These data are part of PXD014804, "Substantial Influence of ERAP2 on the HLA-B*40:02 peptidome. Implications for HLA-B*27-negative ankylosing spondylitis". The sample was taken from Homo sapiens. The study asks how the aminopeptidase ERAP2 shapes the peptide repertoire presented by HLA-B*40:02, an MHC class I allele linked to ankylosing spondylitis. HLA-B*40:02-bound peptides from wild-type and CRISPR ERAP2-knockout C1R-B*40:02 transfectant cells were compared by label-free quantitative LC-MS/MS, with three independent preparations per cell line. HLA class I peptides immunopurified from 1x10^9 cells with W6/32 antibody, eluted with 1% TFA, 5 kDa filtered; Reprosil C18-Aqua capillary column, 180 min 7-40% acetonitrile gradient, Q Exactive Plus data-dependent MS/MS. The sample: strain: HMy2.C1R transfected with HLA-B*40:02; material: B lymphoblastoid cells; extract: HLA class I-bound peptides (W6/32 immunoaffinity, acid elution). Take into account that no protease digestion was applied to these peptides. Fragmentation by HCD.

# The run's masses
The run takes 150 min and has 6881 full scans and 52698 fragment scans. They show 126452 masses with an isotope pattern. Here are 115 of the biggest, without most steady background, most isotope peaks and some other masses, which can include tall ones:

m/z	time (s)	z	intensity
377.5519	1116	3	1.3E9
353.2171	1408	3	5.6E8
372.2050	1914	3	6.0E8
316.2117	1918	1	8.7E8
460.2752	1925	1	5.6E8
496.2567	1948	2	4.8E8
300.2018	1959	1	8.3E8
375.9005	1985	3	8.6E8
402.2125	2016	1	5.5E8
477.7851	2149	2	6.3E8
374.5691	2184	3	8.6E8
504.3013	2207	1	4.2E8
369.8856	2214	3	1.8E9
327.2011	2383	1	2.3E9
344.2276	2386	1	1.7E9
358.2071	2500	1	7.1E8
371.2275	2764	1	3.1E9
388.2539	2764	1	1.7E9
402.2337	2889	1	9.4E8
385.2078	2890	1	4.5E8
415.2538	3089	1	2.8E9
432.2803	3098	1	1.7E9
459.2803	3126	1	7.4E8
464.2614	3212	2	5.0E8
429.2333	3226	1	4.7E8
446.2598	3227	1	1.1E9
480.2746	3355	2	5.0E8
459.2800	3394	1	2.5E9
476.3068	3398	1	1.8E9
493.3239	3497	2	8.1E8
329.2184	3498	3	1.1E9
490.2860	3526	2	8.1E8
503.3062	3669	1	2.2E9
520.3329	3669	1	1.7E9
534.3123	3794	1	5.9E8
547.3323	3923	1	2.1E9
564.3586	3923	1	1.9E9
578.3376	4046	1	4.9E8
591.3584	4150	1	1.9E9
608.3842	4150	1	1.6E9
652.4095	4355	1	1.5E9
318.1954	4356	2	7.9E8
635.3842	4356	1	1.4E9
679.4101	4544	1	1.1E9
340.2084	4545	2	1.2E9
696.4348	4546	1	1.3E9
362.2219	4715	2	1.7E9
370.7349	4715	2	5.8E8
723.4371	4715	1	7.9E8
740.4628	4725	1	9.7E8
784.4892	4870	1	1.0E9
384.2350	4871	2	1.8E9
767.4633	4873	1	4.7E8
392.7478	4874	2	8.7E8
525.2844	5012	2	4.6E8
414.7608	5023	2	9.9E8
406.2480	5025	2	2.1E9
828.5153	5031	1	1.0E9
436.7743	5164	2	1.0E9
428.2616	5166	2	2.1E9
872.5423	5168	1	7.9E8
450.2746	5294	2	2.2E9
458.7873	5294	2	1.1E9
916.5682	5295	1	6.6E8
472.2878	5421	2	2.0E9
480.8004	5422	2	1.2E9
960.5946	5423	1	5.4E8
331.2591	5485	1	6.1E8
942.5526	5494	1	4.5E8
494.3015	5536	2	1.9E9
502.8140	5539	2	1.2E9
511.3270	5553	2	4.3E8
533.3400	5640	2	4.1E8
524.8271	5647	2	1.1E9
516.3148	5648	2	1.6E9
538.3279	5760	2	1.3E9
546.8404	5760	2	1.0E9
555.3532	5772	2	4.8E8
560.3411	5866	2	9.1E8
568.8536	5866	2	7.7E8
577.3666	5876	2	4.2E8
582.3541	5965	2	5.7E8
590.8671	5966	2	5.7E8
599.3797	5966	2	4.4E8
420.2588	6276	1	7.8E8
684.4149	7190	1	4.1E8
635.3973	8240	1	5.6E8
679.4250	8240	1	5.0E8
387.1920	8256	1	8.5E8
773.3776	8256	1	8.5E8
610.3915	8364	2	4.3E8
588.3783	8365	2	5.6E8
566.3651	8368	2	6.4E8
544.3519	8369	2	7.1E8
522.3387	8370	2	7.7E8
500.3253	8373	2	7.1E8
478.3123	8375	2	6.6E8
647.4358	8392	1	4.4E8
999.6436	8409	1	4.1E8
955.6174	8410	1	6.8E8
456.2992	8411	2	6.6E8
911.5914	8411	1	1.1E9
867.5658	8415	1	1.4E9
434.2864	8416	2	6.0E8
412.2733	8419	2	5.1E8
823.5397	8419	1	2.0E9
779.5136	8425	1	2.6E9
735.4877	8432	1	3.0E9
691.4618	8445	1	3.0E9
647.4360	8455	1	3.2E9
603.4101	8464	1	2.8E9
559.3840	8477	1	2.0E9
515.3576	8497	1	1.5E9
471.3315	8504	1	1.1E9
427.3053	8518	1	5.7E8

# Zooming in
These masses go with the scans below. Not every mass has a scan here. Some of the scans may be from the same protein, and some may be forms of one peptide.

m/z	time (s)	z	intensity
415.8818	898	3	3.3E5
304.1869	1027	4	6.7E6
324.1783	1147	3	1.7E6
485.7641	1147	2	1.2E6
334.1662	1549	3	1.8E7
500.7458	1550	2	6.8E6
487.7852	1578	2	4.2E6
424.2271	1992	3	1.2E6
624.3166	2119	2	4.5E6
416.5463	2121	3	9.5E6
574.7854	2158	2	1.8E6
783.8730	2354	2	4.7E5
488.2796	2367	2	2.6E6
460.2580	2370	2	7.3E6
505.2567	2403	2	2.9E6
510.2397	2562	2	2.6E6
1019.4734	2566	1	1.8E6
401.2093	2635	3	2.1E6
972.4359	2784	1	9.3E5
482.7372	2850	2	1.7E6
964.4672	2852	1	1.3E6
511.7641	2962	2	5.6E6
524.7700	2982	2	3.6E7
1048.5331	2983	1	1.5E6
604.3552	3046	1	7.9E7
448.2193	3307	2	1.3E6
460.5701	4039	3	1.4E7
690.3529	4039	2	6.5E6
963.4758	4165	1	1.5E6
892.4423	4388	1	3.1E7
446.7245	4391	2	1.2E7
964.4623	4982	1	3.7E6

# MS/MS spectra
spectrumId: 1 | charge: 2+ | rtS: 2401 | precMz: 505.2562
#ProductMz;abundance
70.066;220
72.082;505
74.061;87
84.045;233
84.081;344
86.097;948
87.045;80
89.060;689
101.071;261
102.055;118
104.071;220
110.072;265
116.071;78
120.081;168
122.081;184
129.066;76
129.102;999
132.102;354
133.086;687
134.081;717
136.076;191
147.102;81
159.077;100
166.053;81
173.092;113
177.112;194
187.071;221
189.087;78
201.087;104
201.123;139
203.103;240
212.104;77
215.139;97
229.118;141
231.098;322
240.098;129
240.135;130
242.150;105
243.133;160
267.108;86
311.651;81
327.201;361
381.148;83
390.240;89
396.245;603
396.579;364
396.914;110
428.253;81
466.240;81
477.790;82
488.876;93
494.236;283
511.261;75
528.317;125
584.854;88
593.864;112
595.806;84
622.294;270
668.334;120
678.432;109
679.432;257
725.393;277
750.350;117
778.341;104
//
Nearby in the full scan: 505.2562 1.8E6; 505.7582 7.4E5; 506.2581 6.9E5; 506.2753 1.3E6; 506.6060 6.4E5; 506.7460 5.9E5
Fragment matches: 132.102 (y(1) +L), 267.108 (b(2) +HE), 381.148 (b(3) +N), 494.236 (b(4) +I), 622.294 (b(5) +Q), 311.651 (b(5) 2+), 750.350 (b(6) +Q), 242.150 (y(2)-H2O), 243.133 (y(2)-NH3), 466.240 (a(4)), 84.045 (immonium E-H2O), 86.097 (immonium L/I), 101.071 (immonium Q), 102.055 (immonium E), 110.072 (immonium H)
Best hit: HENIQQQL
Probability: 90%
Protein: Intraflagellar transport protein 81 homolog (IFT81, Q8WYA0)

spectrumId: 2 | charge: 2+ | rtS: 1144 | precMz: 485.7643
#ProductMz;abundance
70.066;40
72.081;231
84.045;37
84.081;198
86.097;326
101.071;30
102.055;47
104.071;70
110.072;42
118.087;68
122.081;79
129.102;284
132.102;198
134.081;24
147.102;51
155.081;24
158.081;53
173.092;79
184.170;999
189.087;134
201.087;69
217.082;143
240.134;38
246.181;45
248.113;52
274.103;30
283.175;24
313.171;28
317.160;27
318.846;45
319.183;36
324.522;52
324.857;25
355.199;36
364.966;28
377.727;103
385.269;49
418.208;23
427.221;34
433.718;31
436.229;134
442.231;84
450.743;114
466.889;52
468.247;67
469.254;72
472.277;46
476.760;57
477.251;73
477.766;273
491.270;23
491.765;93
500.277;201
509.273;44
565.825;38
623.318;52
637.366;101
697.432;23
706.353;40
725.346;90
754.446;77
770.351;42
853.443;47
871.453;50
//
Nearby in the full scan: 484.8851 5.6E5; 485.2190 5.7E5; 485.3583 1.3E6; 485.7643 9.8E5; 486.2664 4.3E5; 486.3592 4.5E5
Fragment matches: 118.087 (y(1) +V), 246.181 (y(2) +K), 472.277 (y(4) +PE), 697.432 (y(6) +PK), 754.446 (y(7) +G), 377.727 (y(7) 2+), 217.082 (b(2) +SE), 274.103 (b(3) +G), 725.346 (b(7)), 853.443 (b(8) +K), 427.221 (b(8) 2+), 189.087 (a(2)), 476.760 (parent-H2O 2+), 477.251 (parent-NH3 2+), 283.175 (int(GPK)), 355.199 (int(KPE)), 70.066 (immonium P), 72.081 (immonium V), 84.045 (immonium E-H2O), 84.081 (immonium K-NH3), 102.055 (immonium E)
Best hit: SEGPKPEKV
Probability: 99%
Protein: Protein PRRC2C (PRRC2C, Q9Y520)

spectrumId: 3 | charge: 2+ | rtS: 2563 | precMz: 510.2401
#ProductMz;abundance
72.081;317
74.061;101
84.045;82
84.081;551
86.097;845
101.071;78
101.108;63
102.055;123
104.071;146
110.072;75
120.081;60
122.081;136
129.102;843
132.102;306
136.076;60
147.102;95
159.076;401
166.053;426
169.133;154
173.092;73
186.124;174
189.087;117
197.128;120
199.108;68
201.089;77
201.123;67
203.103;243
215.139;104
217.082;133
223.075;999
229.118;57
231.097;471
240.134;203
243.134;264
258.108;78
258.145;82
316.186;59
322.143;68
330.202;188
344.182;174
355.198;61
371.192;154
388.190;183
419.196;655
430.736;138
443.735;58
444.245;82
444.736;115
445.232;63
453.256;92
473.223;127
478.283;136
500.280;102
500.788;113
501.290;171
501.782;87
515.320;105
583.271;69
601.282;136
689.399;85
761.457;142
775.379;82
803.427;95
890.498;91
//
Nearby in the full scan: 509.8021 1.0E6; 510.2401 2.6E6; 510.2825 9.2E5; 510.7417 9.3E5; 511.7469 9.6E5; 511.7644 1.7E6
Fragment matches: 166.053 (y(1) +M[+15.9949]), 223.075 (y(2) +G), 322.143 (y(3) +V), 419.196 (y(4) +P), 231.097 (b(2) +TE), 344.182 (b(3) +L), 473.223 (b(4) +E), 601.282 (b(5) +Q), 159.076 (y(2)-CH4SO), 258.145 (y(3)-CH4SO), 355.198 (y(4)-CH4SO), 583.271 (b(5)-H2O), 74.061 (a(1)), 203.103 (a(2)), 316.186 (a(3)), 445.232 (a(4)), 371.192 (int(LEQ)), 72.081 (immonium V), 84.045 (immonium E-H2O), 86.097 (immonium L/I), 101.071 (immonium Q), 102.055 (immonium E)
Best hit: TELEQPVGM[+15.9949]
Probability: 99%
Protein: Protein SON (SON, P18583)

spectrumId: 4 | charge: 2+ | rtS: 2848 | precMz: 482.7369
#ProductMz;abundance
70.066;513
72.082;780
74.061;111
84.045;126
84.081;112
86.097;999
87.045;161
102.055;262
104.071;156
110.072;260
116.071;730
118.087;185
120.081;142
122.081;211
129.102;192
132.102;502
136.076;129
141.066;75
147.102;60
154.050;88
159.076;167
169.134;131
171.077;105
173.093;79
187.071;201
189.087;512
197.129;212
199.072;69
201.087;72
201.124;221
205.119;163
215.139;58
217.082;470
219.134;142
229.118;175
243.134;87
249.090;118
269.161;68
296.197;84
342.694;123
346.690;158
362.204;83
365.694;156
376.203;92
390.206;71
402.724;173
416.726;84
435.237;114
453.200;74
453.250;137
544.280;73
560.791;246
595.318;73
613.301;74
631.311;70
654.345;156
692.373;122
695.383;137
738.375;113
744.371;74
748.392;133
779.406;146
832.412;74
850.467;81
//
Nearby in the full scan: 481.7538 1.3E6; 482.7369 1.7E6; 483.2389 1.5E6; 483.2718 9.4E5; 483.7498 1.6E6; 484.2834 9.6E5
Fragment matches: 118.087 (y(1) +V), 205.119 (y(2) +S), 453.200 (y(4) +TM[+15.9949]), 748.392 (y(7) +PVV), 217.082 (b(2) +SE), 199.072 (b(2)-H2O), 189.087 (a(2)), 296.197 (int(PVV)), 544.280 (int(PVVTM[+15.9949])), 631.311 (int(PVVTM[+15.9949]S)), 70.066 (immonium P), 72.082 (immonium V), 74.061 (immonium T), 84.045 (immonium E-H2O), 102.055 (immonium E)
Best hit: SEPVVTM[+15.9949]SV
Probability: 99%
Protein: Protein SON (SON, P18583)

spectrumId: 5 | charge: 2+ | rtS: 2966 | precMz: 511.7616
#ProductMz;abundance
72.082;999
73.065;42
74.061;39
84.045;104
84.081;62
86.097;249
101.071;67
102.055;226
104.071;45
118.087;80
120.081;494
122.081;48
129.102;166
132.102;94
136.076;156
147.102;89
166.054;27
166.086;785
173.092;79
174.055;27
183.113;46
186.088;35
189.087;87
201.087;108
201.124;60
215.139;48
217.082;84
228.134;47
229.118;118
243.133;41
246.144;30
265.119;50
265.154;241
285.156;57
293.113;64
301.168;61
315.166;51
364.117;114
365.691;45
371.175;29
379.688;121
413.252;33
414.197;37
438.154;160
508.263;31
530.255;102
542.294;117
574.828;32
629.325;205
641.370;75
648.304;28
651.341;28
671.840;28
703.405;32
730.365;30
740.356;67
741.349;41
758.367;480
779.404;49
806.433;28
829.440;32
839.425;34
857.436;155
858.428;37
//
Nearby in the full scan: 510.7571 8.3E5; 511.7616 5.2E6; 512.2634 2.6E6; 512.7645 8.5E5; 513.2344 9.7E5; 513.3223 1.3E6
Fragment matches: 166.086 (y(1) +F), 265.154 (y(2) +V), 806.433 (y(7)), 217.082 (b(2) +SE), 530.255 (b(5) +KGQ), 629.325 (b(6) +V), 315.166 (b(6) 2+), 758.367 (b(7) +E), 379.688 (b(7) 2+), 857.436 (b(8) +V), 740.356 (b(7)-H2O), 371.175 (b(7)-NH3 2+), 839.425 (b(8)-H2O), 189.087 (a(2)), 829.440 (a(8)), 186.088 (int(GQ)), 201.124 (int(VE-CO)), 228.134 (int(QV)), 229.118 (int(VE)), 285.156 (int(GQV)), 413.252 (int(KGQV)), 414.197 (int(GQVE)), 72.082 (immonium V), 84.045 (immonium E-H2O), 84.081 (immonium K-NH3), 101.071 (immonium Q), 102.055 (immonium E), 120.081 (immonium F)
Best hit: SEKGQVEVF
Probability: 99%
Protein: Glutamate-rich WD repeat-containing protein 1 (GRWD1, Q9BQ67)

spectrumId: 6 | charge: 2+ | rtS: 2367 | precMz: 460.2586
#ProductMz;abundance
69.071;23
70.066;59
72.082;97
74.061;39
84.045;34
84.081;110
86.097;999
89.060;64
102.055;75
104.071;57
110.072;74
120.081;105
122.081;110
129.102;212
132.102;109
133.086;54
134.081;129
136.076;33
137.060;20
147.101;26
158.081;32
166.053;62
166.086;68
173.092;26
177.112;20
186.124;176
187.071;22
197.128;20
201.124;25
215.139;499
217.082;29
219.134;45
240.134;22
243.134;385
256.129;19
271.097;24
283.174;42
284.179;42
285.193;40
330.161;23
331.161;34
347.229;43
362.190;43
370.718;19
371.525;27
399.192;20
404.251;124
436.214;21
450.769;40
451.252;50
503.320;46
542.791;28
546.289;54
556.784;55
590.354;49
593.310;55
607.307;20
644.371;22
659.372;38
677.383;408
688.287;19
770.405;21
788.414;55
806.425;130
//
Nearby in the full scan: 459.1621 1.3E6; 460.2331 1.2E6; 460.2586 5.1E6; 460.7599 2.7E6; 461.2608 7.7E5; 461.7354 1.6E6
Fragment matches: 132.102 (y(1) +L), 219.134 (y(2) +S), 347.229 (y(3) +K), 404.251 (y(4) +G), 503.320 (y(5) +V), 590.354 (y(6) +S), 677.383 (y(7) +S), 806.425 (y(8) +E), 243.134 (b(2) +IE), 788.414 (b(8)), 201.124 (y(2)-H2O), 659.372 (y(7)-H2O), 399.192 (b(4)-H2O), 770.405 (b(8)-H2O), 215.139 (a(2)), 451.252 (parent-H2O 2+), 186.124 (int(GK)), 217.082 (int(ES)), 285.193 (int(VGK)), 331.161 (int(SSVG)), 72.082 (immonium V), 84.045 (immonium E-H2O), 84.081 (immonium K-NH3), 86.097 (immonium L/I), 102.055 (immonium E)
Best hit: IESSVGKSL
Probability: 99%
Protein: Inositol polyphosphate multikinase (IPMK, Q8NFU5)

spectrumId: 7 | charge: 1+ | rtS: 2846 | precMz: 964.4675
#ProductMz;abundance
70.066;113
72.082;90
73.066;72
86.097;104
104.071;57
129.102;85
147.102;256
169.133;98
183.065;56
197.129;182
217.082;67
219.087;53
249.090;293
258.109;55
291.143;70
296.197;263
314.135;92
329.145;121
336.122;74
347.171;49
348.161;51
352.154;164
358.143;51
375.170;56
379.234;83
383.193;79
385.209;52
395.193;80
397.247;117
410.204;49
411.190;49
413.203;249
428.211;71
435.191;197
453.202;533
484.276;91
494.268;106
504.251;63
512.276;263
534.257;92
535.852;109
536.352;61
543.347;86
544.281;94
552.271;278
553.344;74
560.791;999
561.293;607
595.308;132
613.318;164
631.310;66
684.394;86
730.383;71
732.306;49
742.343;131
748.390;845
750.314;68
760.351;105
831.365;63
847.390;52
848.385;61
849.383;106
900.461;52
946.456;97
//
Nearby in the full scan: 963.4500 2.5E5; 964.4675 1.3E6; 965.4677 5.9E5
The same neutral mass as scan 4, at another charge and at about the same time. The peaks in common include scan 4's b(2), y(4) and y(7).
Fragment matches: 352.154 (y(3) +M[+15.9949]SV), 453.202 (y(4) +T), 552.271 (y(5) +V), 748.390 (y(7) +PV), 217.082 (b(2) +SE), 314.135 (b(3) +P), 413.203 (b(4) +V), 512.276 (b(5) +V), 613.318 (b(6) +T), 760.351 (b(7) +M[+15.9949]), 847.390 (b(8) +S), 435.191 (y(4)-H2O), 534.257 (y(5)-H2O), 684.394 (y(7)-CH4SO), 730.383 (y(7)-H2O), 395.193 (b(4)-H2O), 595.308 (b(6)-H2O), 742.343 (b(7)-H2O), 385.209 (a(4)), 484.276 (a(5)), 946.456 (parent-H2O), 169.133 (int(PV-CO)), 197.129 (int(PV)), 249.090 (int(TM[+15.9949])), 296.197 (int(PVV)), 336.122 (int(TM[+15.9949]S)), 348.161 (int(VTM[+15.9949])), 397.247 (int(PVVT)), 544.281 (int(PVVTM[+15.9949])), 631.310 (int(PVVTM[+15.9949]S)), 70.066 (immonium P), 72.082 (immonium V)
Best hit: SEPVVTM[+15.9949]SV
Probability: 99%
Protein: Protein SON (SON, P18583)

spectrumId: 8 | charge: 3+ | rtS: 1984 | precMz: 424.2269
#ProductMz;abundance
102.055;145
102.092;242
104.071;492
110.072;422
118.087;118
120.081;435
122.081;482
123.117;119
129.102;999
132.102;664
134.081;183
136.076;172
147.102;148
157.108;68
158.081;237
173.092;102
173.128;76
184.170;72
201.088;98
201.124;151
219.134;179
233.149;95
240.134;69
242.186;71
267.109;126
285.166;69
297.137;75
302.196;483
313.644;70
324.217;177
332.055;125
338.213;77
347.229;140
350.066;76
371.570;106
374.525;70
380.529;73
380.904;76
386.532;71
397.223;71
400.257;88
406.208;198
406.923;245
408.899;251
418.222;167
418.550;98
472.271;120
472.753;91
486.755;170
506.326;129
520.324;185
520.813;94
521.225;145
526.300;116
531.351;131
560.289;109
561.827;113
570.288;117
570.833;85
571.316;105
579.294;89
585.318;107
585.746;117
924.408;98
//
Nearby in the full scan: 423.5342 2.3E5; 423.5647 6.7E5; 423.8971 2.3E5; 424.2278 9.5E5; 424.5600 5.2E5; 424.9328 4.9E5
Fragment matches: 132.102 (y(1) +L), 219.134 (y(2) +S), 347.229 (y(3) +K), 531.351 (y(5) +AI), 267.109 (b(2) +HE), 570.288 (b(10) 2+), 201.124 (y(2)-H2O), 297.137 (b(5)-H2O 2+), 418.222 (parent-H2O 3+), 418.550 (parent-NH3 3+), 400.257 (int(AIKS)), 102.055 (immonium E), 110.072 (immonium H)
Best hit: HEKDTEAIKSL
Probability: 99%
Protein: 40-kDa huntingtin-associated protein (F8A1, P23610)

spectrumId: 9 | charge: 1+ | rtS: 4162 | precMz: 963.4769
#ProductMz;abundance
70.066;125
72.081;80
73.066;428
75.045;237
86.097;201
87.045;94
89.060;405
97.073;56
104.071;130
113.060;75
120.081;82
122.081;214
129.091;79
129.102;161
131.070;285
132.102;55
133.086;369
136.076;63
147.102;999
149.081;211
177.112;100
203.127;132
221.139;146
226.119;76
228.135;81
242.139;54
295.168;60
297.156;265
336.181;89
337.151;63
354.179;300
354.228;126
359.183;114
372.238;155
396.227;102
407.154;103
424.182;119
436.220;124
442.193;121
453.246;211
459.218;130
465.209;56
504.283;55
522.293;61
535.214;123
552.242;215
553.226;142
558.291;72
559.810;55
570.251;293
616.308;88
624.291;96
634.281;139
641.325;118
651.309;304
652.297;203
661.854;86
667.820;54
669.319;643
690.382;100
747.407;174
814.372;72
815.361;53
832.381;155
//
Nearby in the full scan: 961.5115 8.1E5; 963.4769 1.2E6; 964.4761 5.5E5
Fragment matches: 132.102 (y(1) +L), 295.168 (y(2) +Y), 522.293 (y(4) +QV), 690.382 (y(6) +PA), 747.407 (y(7) +G), 442.193 (b(5)), 570.251 (b(6) +Q), 669.319 (b(7) +V), 832.381 (b(8) +Y), 504.283 (y(4)-H2O), 424.182 (b(5)-H2O), 552.242 (b(6)-H2O), 553.226 (b(6)-NH3), 651.309 (b(7)-H2O), 652.297 (b(7)-NH3), 814.372 (b(8)-H2O), 815.361 (b(8)-NH3), 641.325 (a(7)), 226.119 (int(GPA)), 297.156 (int(PAQ)), 354.179 (int(GPAQ)), 396.227 (int(PAQV)), 70.066 (immonium P), 72.081 (immonium V), 86.097 (immonium L/I), 136.076 (immonium Y)
Best hit: SEGPAQVYL
Probability: 99%
Protein: Glutamate-rich WD repeat-containing protein 1 (GRWD1, Q9BQ67)

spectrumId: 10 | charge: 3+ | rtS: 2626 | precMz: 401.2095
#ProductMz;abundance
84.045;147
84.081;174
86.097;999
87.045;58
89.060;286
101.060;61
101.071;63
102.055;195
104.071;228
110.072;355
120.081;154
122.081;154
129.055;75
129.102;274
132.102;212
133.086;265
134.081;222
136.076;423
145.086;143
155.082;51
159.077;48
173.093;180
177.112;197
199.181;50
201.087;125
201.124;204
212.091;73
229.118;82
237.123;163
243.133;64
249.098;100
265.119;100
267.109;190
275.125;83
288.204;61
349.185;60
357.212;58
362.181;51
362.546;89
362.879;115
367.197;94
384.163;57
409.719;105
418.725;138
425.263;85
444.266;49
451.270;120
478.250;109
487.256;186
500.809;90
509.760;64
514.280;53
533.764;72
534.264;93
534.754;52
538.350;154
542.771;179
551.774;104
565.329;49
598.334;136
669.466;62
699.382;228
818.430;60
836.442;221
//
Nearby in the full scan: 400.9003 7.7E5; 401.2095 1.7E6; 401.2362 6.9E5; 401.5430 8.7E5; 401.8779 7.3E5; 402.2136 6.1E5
Fragment matches: 132.102 (y(1) +L), 288.204 (y(2) +R), 451.270 (y(3) +Y), 598.334 (y(4) +F), 699.382 (y(5) +T), 836.442 (y(6) +H), 418.725 (y(6) 2+), 487.256 (y(7) 2+ +H), 551.774 (y(8) 2+ +E), 229.118 (b(2) +VE), 818.430 (y(6)-H2O), 409.719 (y(6)-H2O 2+), 478.250 (y(7)-H2O 2+), 542.771 (y(8)-H2O 2+), 201.124 (a(2)), 249.098 (int(EH-H2O)), 267.109 (int(EH)), 275.125 (int(HH)), 84.045 (immonium E-H2O), 86.097 (immonium L/I), 102.055 (immonium E), 110.072 (immonium H), 120.081 (immonium F), 136.076 (immonium Y)
Best hit: VEHHTFYRL
Probability: 99%
Protein: Band 4.1-like protein 2 (EPB41L2, O43491)

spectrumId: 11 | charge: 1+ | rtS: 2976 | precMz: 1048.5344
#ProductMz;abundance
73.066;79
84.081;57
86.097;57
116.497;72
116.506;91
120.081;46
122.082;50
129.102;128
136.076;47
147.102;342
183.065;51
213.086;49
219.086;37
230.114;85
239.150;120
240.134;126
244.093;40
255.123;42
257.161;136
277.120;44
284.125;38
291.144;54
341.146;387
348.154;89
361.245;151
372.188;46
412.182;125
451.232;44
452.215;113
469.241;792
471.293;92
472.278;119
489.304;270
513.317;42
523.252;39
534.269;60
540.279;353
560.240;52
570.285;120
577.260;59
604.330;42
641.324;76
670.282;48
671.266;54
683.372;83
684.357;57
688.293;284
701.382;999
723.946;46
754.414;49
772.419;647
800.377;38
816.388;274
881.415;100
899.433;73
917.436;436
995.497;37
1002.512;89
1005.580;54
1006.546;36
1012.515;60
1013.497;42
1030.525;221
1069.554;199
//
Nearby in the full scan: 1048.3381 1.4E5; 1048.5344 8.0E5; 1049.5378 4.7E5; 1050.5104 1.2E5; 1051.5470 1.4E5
Fragment matches: 361.245 (y(3) +KTL), 489.304 (y(4) +Q), 604.330 (y(5) +D), 701.382 (y(6) +P), 772.419 (y(7) +A), 277.120 (b(2) +FE), 348.154 (b(3) +A), 560.240 (b(5) +PD), 688.293 (b(6) +Q), 816.388 (b(7) +K), 917.436 (b(8) +T), 471.293 (y(4)-H2O), 472.278 (y(4)-NH3), 683.372 (y(6)-H2O), 684.357 (y(6)-NH3), 754.414 (y(7)-H2O), 670.282 (b(6)-H2O), 671.266 (b(6)-NH3), 899.433 (b(8)-H2O), 1030.525 (parent-H2O), 213.086 (int(PD)), 244.093 (int(DQ)), 257.161 (int(QK)), 284.125 (int(APD)), 341.146 (int(PDQ)), 372.188 (int(DQK)), 412.182 (int(APDQ)), 469.241 (int(PDQK)), 570.285 (int(PDQKT)), 84.081 (immonium K-NH3), 86.097 (immonium L/I), 120.081 (immonium F)
Best hit: FEAPDQKTL
Probability: 99%
Protein: Protein PRRC2C (PRRC2C, Q9Y520)

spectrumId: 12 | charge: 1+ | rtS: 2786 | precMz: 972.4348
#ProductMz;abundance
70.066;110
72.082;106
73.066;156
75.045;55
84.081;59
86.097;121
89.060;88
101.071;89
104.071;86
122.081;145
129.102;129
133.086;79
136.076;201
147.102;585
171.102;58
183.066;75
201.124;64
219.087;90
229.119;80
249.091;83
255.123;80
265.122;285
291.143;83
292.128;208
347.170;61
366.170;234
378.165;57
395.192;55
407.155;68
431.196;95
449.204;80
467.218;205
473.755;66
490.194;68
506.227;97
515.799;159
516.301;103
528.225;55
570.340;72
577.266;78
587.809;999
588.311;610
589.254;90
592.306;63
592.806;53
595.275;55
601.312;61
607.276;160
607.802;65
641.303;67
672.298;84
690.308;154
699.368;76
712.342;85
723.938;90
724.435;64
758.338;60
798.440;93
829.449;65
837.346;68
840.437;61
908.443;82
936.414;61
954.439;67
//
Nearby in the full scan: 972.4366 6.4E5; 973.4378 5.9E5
Fragment matches: 265.122 (y(2) +M[+15.9949]V), 366.170 (y(3) +T), 467.218 (y(4) +T), 595.275 (y(5) +Q), 758.338 (y(6) +Y), 378.165 (b(3) +VDY), 506.227 (b(4) +Q), 607.276 (b(5) +T), 201.124 (y(2)-CH4SO), 449.204 (y(4)-H2O), 577.266 (y(5)-H2O), 690.308 (b(6)-H2O), 837.346 (b(7)-H2O), 908.443 (parent-CH4SO), 407.155 (int(DYQ)), 72.082 (immonium V), 101.071 (immonium Q), 136.076 (immonium Y)
Best hit: VDYQTTM[+15.9949]V
Probability: 99%
Protein: Talin-1 (TLN1, Q9Y490)

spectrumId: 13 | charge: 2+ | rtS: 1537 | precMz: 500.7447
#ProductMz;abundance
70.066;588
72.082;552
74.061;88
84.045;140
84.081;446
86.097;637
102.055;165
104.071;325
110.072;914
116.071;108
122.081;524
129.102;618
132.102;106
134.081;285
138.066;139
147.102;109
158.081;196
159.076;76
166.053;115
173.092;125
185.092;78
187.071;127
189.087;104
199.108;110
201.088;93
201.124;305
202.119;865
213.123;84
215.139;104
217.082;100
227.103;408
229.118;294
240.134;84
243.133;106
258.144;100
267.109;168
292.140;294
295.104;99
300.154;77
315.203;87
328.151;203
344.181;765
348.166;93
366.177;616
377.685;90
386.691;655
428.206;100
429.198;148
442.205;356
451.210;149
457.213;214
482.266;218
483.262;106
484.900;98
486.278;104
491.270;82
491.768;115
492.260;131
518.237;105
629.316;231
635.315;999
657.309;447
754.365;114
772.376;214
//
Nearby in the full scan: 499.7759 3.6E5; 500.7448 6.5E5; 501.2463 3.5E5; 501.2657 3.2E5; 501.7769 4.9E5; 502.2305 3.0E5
Fragment matches: 344.181 (y(3) +PEV), 635.315 (y(6) +PGH), 772.376 (y(7) +H), 386.691 (y(7) 2+), 451.210 (y(8) 2+ +E), 229.118 (b(2) +VE), 366.177 (b(3) +H), 657.309 (b(6) +PGH), 754.365 (b(7) +P), 377.685 (b(7) 2+), 442.205 (b(8) 2+ +E), 348.166 (b(3)-H2O), 201.124 (a(2)), 629.316 (a(6)), 199.108 (int(PE-CO)), 227.103 (int(PE)), 267.109 (int(EH)), 292.140 (int(HPG)), 429.198 (int(HPGH)), 518.237 (int(PGHPE)), 70.066 (immonium P), 72.082 (immonium V), 84.045 (immonium E-H2O), 102.055 (immonium E), 110.072 (immonium H)
Best hit: VEHPGHPEV
Probability: 99%
Protein: Protein SON (SON, P18583)

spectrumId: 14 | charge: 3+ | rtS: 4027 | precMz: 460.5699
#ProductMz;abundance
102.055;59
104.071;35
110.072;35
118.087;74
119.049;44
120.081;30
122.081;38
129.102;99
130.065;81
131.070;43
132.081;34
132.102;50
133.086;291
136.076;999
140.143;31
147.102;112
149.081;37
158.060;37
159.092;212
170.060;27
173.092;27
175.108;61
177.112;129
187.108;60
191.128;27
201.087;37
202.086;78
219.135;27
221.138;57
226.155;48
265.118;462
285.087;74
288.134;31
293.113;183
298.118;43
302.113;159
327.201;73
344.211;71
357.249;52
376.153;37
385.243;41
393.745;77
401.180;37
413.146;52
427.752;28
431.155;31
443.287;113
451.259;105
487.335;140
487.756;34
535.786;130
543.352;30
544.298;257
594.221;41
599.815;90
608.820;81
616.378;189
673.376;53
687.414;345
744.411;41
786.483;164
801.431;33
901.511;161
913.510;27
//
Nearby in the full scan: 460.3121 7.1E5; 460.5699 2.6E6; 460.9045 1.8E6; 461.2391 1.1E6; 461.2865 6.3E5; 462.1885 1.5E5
Fragment matches: 132.102 (y(1) +I), 487.335 (y(4) +ARK), 616.378 (y(5) +E), 687.414 (y(6) +A), 344.211 (y(6) 2+), 786.483 (y(7) +V), 393.745 (y(7) 2+), 901.511 (y(8) +D), 451.259 (y(8) 2+), 544.298 (y(9) 2+ +W), 608.820 (y(10) 2+ +E), 293.113 (b(2) +YE), 594.221 (b(4) +WD), 535.786 (y(9)-NH3 2+), 599.815 (y(10)-H2O 2+), 265.118 (a(2)), 173.092 (int(AE-CO)), 201.087 (int(AE)), 302.113 (int(WD)), 401.180 (int(WDV)), 413.146 (int(EWD-H2O)), 431.155 (int(EWD)), 102.055 (immonium E), 136.076 (immonium Y), 159.092 (immonium W)
Best hit: YEWDVAEARKI
Probability: 99%
Protein: Elongation factor 2 (EEF2, P13639)

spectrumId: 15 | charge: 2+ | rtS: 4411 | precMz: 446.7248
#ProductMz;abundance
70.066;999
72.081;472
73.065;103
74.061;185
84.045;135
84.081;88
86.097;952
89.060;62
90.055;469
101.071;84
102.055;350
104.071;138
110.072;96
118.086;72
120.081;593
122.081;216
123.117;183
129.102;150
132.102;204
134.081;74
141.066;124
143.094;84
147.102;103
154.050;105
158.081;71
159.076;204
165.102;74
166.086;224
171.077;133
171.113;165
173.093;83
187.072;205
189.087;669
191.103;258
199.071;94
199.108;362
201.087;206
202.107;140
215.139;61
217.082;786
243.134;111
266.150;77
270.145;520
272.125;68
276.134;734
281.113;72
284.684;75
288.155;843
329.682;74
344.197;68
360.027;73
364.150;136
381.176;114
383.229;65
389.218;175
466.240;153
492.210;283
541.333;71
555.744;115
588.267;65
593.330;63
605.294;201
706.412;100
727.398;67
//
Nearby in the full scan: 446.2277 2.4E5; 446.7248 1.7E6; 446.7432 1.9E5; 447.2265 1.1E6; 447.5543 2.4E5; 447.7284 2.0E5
Fragment matches: 90.055 (y(1) +A), 191.103 (y(2) +T), 288.155 (y(3) +P), 217.082 (b(2) +SE), 364.150 (b(3) +F), 492.210 (b(4) +Q), 605.294 (b(5) +I), 173.093 (y(2)-H2O), 270.145 (y(3)-H2O), 383.229 (y(4)-H2O), 199.071 (b(2)-H2O), 588.267 (b(5)-NH3), 189.087 (a(2)), 171.113 (int(PT-CO)), 199.108 (int(PT)), 276.134 (int(FQ)), 389.218 (int(FQI)), 70.066 (immonium P), 74.061 (immonium T), 84.045 (immonium E-H2O), 86.097 (immonium L/I), 101.071 (immonium Q), 102.055 (immonium E), 120.081 (immonium F)
Best hit: SEFQIPTA
Probability: 99%
Protein: Fc receptor-like A (FCRLA, Q7L513)

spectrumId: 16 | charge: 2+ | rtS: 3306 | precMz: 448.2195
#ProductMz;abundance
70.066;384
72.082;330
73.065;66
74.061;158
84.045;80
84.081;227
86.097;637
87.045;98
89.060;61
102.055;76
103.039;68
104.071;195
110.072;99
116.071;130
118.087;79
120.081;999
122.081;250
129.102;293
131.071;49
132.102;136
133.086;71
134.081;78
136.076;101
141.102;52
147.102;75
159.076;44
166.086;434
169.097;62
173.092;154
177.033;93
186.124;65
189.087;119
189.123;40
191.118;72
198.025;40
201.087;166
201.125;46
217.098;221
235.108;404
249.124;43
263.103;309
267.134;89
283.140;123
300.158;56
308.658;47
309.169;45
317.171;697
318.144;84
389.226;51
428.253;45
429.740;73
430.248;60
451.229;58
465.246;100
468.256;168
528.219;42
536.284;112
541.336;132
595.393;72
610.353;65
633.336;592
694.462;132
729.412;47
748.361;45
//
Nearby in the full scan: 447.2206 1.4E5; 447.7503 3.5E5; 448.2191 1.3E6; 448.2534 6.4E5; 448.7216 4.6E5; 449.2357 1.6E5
Fragment matches: 166.086 (y(1) +F), 465.246 (y(4) +NGK), 536.284 (y(5) +A), 633.336 (y(6) +P), 317.171 (y(6) 2+), 748.361 (y(7) +D), 263.103 (b(2) +FD), 308.658 (y(6)-NH3 2+), 235.108 (a(2)), 141.102 (int(PA-CO)), 169.097 (int(PA)), 186.124 (int(GK)), 283.140 (int(PAN)), 468.256 (int(PANGK)), 70.066 (immonium P), 84.081 (immonium K-NH3), 120.081 (immonium F)
Best hit: FDPANGKF
Probability: 95%
Protein: Elongation factor 2 (EEF2, P13639)

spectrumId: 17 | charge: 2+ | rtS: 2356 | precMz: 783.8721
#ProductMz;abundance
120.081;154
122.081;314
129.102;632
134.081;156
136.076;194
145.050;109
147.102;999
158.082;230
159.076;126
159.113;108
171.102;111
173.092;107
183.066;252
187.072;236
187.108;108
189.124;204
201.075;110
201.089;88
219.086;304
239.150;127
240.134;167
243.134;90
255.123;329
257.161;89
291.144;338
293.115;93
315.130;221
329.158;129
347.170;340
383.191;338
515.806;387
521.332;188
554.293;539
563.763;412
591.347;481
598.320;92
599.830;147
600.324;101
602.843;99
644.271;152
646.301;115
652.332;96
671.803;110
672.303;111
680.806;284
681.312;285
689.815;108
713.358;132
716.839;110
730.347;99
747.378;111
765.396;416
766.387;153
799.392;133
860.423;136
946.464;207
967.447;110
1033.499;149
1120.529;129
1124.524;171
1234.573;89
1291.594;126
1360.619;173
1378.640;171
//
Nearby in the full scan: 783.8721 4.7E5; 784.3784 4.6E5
Fragment matches: 189.124 (y(2) +VA), 1124.524 (y(13)), 187.072 (b(2) +GE), 315.130 (b(3) +Q), 799.392 (b(8)), 946.464 (b(9) +F), 1033.499 (b(10) +S), 1120.529 (b(11) +S), 1234.573 (b(13) +GG), 1291.594 (b(14) +G), 646.301 (b(14) 2+), 689.815 (b(15) 2+ +S), 1360.619 (b(15)-H2O), 680.806 (b(15)-H2O 2+), 730.347 (b(16)-H2O 2+), 159.076 (a(2)), 120.081 (immonium F), 681.312 (b(15)-H2O 2+ isotope)
Best hit: GEQKPTGTFSSGGGSVA
Probability: 99%
Protein: Nuclear pore complex protein Nup214 (NUP214, P35658)

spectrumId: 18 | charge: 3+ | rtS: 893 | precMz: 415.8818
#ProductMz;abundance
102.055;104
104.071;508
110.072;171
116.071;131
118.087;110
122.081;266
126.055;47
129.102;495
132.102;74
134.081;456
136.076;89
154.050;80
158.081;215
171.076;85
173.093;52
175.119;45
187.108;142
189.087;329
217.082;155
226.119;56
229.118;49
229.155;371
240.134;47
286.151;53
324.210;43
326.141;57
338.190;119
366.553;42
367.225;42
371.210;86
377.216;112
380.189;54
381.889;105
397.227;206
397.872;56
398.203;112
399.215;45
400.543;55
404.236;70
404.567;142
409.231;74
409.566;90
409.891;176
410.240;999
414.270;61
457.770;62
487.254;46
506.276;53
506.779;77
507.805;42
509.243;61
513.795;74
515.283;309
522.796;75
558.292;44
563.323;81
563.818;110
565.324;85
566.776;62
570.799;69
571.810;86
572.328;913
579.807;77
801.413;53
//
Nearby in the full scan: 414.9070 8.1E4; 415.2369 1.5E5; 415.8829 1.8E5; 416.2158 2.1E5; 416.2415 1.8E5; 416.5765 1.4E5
Fragment matches: 132.102 (y(1) +L), 229.155 (y(2) +P), 414.270 (y(4) +GK), 457.770 (y(8) 2+), 515.283 (y(9) 2+ +D), 579.807 (y(10) 2+ +E), 217.082 (b(2) +SE), 509.243 (b(9) 2+), 506.276 (y(9)-H2O 2+), 570.799 (y(10)-H2O 2+), 189.087 (a(2)), 102.055 (immonium E)
Best hit: SEDKDKEGKPL
Probability: 99%
Protein: Elongation factor 2 (EEF2, P13639)

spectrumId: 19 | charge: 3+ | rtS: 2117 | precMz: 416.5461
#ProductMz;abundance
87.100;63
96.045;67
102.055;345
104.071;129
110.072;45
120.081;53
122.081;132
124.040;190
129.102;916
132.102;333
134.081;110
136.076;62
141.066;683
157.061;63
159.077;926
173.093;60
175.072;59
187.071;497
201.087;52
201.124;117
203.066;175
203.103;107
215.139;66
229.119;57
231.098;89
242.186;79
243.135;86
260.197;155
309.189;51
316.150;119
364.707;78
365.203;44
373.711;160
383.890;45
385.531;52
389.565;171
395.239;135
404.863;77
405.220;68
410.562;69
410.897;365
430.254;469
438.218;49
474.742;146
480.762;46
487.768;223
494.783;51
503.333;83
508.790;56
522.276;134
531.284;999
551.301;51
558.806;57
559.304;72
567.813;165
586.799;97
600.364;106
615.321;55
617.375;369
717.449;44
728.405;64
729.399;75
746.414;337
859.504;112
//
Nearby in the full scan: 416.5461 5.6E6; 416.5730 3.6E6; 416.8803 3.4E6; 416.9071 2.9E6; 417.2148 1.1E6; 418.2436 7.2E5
Fragment matches: 132.102 (y(1) +L), 260.197 (y(2) +K), 503.333 (y(4) +SR), 617.375 (y(5) +N), 309.189 (y(5) 2+), 746.414 (y(6) +E), 373.711 (y(6) 2+), 859.504 (y(7) +L), 430.254 (y(7) 2+), 487.768 (y(8) 2+ +D), 531.284 (y(9) 2+ +S), 187.071 (b(2) +GE), 242.186 (y(2)-H2O), 728.405 (y(6)-H2O), 364.707 (y(6)-H2O 2+), 365.203 (y(6)-NH3 2+), 522.276 (y(9)-H2O 2+), 586.799 (y(10)-H2O 2+), 159.077 (a(2)), 175.072 (int(SD-CO)), 201.124 (int(DL-CO)), 203.066 (int(SD)), 215.139 (int(LE-CO)), 229.119 (int(DL)), 243.135 (int(LE)), 316.150 (int(SDL)), 102.055 (immonium E)
Best hit: GESDLENSRKL
Probability: 99%
Protein: Talin-1 (TLN1, Q9Y490)

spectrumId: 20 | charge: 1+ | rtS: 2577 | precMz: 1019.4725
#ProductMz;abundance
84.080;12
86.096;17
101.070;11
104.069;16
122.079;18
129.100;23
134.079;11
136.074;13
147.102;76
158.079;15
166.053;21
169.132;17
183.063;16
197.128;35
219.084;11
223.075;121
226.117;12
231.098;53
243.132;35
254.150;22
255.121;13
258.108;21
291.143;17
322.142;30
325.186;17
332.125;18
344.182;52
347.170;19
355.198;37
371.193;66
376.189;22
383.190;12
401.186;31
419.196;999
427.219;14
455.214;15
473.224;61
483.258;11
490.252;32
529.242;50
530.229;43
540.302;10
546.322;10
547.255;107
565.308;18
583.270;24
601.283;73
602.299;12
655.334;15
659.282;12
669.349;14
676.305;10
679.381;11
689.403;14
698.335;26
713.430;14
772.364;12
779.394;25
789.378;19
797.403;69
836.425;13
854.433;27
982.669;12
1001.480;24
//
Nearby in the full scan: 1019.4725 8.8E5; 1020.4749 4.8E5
Same neutral mass as scan 3, at another charge and at about the same time. The peaks in common include scan 3's b(2), b(3), b(4), b(5), y(1), y(2), y(3) and y(4).
Fragment matches: 166.053 (y(1) +M[+15.9949]), 223.075 (y(2) +G), 322.142 (y(3) +V), 419.196 (y(4) +P), 547.255 (y(5) +Q), 789.378 (y(7) +LE), 231.098 (b(2) +TE), 344.182 (b(3) +L), 473.224 (b(4) +E), 601.283 (b(5) +Q), 698.335 (b(6) +P), 797.403 (b(7) +V), 854.433 (b(8) +G), 355.198 (y(4)-CH4SO), 401.186 (y(4)-H2O), 483.258 (y(5)-CH4SO), 530.229 (y(5)-NH3), 455.214 (b(4)-H2O), 583.270 (b(5)-H2O), 779.394 (b(7)-H2O), 169.132 (int(PV-CO)), 197.128 (int(PV)), 226.117 (int(QP)), 243.132 (int(EL)), 254.150 (int(PVG)), 258.108 (int(EQ)), 325.186 (int(QPV)), 371.193 (int(LEQ)), 86.096 (immonium L/I), 101.070 (immonium Q)
Best hit: TELEQPVGM[+15.9949]
Probability: 99%
Protein: Protein SON (SON, P18583)

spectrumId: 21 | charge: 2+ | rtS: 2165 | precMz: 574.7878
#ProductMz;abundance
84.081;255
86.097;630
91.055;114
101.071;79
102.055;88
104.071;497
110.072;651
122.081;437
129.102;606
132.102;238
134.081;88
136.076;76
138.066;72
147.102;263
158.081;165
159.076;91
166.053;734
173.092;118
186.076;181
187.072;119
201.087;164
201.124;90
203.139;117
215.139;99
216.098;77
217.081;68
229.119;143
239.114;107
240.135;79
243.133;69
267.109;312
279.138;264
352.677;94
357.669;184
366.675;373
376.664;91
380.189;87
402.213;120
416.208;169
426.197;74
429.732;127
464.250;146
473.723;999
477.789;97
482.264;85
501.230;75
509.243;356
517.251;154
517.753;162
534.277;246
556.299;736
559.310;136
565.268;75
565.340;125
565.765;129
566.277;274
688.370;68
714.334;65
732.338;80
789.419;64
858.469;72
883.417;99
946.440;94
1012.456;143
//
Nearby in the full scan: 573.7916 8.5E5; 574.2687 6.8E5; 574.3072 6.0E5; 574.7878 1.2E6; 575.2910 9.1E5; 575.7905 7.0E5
Fragment matches: 132.102 (y(1) +I), 203.139 (y(2) +A), 267.109 (b(2) +HE), 380.189 (b(3) +I), 517.251 (b(4) +H), 732.338 (b(6) +SQ), 366.675 (b(6) 2+), 416.208 (b(7) 2+ +V), 946.440 (b(8) +D), 473.723 (b(8) 2+), 509.243 (b(9) 2+ +A), 714.334 (b(6)-H2O), 357.669 (b(6)-H2O 2+), 239.114 (a(2)), 566.277 (parent-NH3 2+), 86.097 (immonium L/I), 101.071 (immonium Q), 102.055 (immonium E), 110.072 (immonium H)
Best hit: HEIHSQVDAI
Probability: 99%
Protein: Talin-1 (TLN1, Q9Y490) (or a close relative)

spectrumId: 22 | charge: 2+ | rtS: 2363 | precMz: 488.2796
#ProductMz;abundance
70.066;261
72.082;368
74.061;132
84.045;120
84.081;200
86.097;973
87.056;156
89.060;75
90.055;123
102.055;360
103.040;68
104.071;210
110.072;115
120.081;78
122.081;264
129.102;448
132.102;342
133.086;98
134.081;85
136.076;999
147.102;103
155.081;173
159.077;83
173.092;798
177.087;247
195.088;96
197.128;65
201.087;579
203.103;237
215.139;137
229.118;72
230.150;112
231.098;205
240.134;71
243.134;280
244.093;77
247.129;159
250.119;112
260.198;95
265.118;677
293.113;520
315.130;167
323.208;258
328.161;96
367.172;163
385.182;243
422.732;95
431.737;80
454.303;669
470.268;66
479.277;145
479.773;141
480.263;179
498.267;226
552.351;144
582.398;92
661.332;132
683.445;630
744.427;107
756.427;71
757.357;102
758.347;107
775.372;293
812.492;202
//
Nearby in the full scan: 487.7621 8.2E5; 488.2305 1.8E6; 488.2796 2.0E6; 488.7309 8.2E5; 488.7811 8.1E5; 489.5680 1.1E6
Fragment matches: 132.102 (y(1) +L), 260.198 (y(2) +K), 454.303 (y(4) +PP), 582.398 (y(5) +K), 683.445 (y(6) +T), 812.492 (y(7) +E), 293.113 (b(2) +YE), 422.732 (b(7) 2+), 265.118 (a(2)), 479.277 (parent-H2O 2+), 323.208 (int(KPP)), 70.066 (immonium P), 74.061 (immonium T), 84.045 (immonium E-H2O), 84.081 (immonium K-NH3), 86.097 (immonium L/I), 102.055 (immonium E), 136.076 (immonium Y)
Best hit: YETKPPKL
Probability: 99%
Protein: Cysteine-rich protein 2-binding protein (KAT14, Q9H8E8)

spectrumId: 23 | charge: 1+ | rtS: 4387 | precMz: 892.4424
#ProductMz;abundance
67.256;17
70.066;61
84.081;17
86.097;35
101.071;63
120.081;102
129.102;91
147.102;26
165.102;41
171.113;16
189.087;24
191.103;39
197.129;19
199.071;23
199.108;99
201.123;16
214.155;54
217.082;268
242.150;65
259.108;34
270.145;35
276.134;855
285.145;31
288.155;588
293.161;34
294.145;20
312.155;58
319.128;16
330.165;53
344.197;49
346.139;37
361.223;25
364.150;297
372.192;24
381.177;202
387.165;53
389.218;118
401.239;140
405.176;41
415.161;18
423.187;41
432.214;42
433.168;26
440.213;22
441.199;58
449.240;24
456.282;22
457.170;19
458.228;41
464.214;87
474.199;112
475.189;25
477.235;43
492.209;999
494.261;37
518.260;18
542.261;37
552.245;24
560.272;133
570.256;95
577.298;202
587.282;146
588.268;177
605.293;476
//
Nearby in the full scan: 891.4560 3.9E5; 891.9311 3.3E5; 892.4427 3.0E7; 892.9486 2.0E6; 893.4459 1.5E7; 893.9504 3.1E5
Same neutral mass as scan 15, in a different charge state and at about the same time. The peaks in common include scan 15's b(2), b(3), b(4), b(5), y(2) and y(3).
Fragment matches: 191.103 (y(2) +TA), 288.155 (y(3) +P), 401.239 (y(4) +I), 217.082 (b(2) +SE), 364.150 (b(3) +F), 492.209 (b(4) +Q), 605.293 (b(5) +I), 270.145 (y(3)-H2O), 474.199 (b(4)-H2O), 587.282 (b(5)-H2O), 588.268 (b(5)-NH3), 189.087 (a(2)), 464.214 (a(4)), 577.298 (a(5)), 171.113 (int(PT-CO)), 199.108 (int(PT)), 214.155 (int(QI-CO)), 242.150 (int(QI)), 276.134 (int(FQ)), 387.165 (int(EFQ-H2O)), 389.218 (int(FQI)), 405.176 (int(EFQ)), 518.260 (int(EFQI)), 70.066 (immonium P), 86.097 (immonium L/I), 101.071 (immonium Q), 120.081 (immonium F)
Best hit: SEFQIPTA
Probability: 99%
Protein: Fc receptor-like A (FCRLA, Q7L513)

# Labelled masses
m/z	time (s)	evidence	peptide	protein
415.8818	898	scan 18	SEDKDKEGKPL	EEF2
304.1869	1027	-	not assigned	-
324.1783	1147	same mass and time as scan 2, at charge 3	SEGPKPEKV	PRRC2C
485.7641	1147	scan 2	SEGPKPEKV	PRRC2C
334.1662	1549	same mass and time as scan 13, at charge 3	VEHPGHPEV	SON
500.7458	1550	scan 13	VEHPGHPEV	SON
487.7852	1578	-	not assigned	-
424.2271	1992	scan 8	HEKDTEAIKSL	F8A1
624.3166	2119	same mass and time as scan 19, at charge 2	GESDLENSRKL	TLN1
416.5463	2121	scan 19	GESDLENSRKL	TLN1
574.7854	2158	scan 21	HEIHSQVDAI	TLN1 (or a close relative)
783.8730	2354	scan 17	GEQKPTGTFSSGGGSVA	NUP214
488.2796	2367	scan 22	YETKPPKL	KAT14
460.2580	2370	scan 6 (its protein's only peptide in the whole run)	IESSVGKSL	IPMK (rests on one peptide)
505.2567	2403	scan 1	HENIQQQL	IFT81
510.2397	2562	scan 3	TELEQPVGM[+15.9949]	SON
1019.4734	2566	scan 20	TELEQPVGM[+15.9949]	SON
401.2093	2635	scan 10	VEHHTFYRL	EPB41L2
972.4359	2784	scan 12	VDYQTTM[+15.9949]V	TLN1
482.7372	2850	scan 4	SEPVVTM[+15.9949]SV	SON
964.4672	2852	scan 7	SEPVVTM[+15.9949]SV	SON
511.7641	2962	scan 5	SEKGQVEVF	GRWD1
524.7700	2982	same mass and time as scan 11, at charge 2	FEAPDQKTL	PRRC2C
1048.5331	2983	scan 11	FEAPDQKTL	PRRC2C
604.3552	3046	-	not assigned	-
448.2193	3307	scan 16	FDPANGKF	EEF2
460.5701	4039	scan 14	YEWDVAEARKI	EEF2
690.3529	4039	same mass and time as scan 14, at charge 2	YEWDVAEARKI	EEF2
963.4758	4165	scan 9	SEGPAQVYL	GRWD1
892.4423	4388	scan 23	SEFQIPTA	FCRLA
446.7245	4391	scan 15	SEFQIPTA	FCRLA
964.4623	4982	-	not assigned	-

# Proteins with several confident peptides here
- Scans 2 and 11: 2 peptides of Protein PRRC2C (PRRC2C, Q9Y520). These scans cover residues 896-904 and 976-984 of its 2896 residues.
- Scans 3, 4, 7, 13 and 20: 3 peptides of Protein SON (SON, P18583). These scans cover residues 260-268, 511-519 and 522-530 of its 2426 residues.
- Scans 5 and 9: 2 peptides of Glutamate-rich WD repeat-containing protein 1 (GRWD1, Q9BQ67). These scans cover residues 26-34 and 170-178 of its 446 residues.
- Scans 12, 19 and 21: 3 peptides of Talin-1 (TLN1, Q9Y490). These scans cover residues 541-550, 846-856 and 1851-1858 of its 2541 residues. 1 of the peptides could also come from a close relative.
- Scans 14, 16 and 18: 3 peptides of Elongation factor 2 (EEF2, P13639). These scans cover residues 266-273, 325-335 and 639-649 of its 858 residues.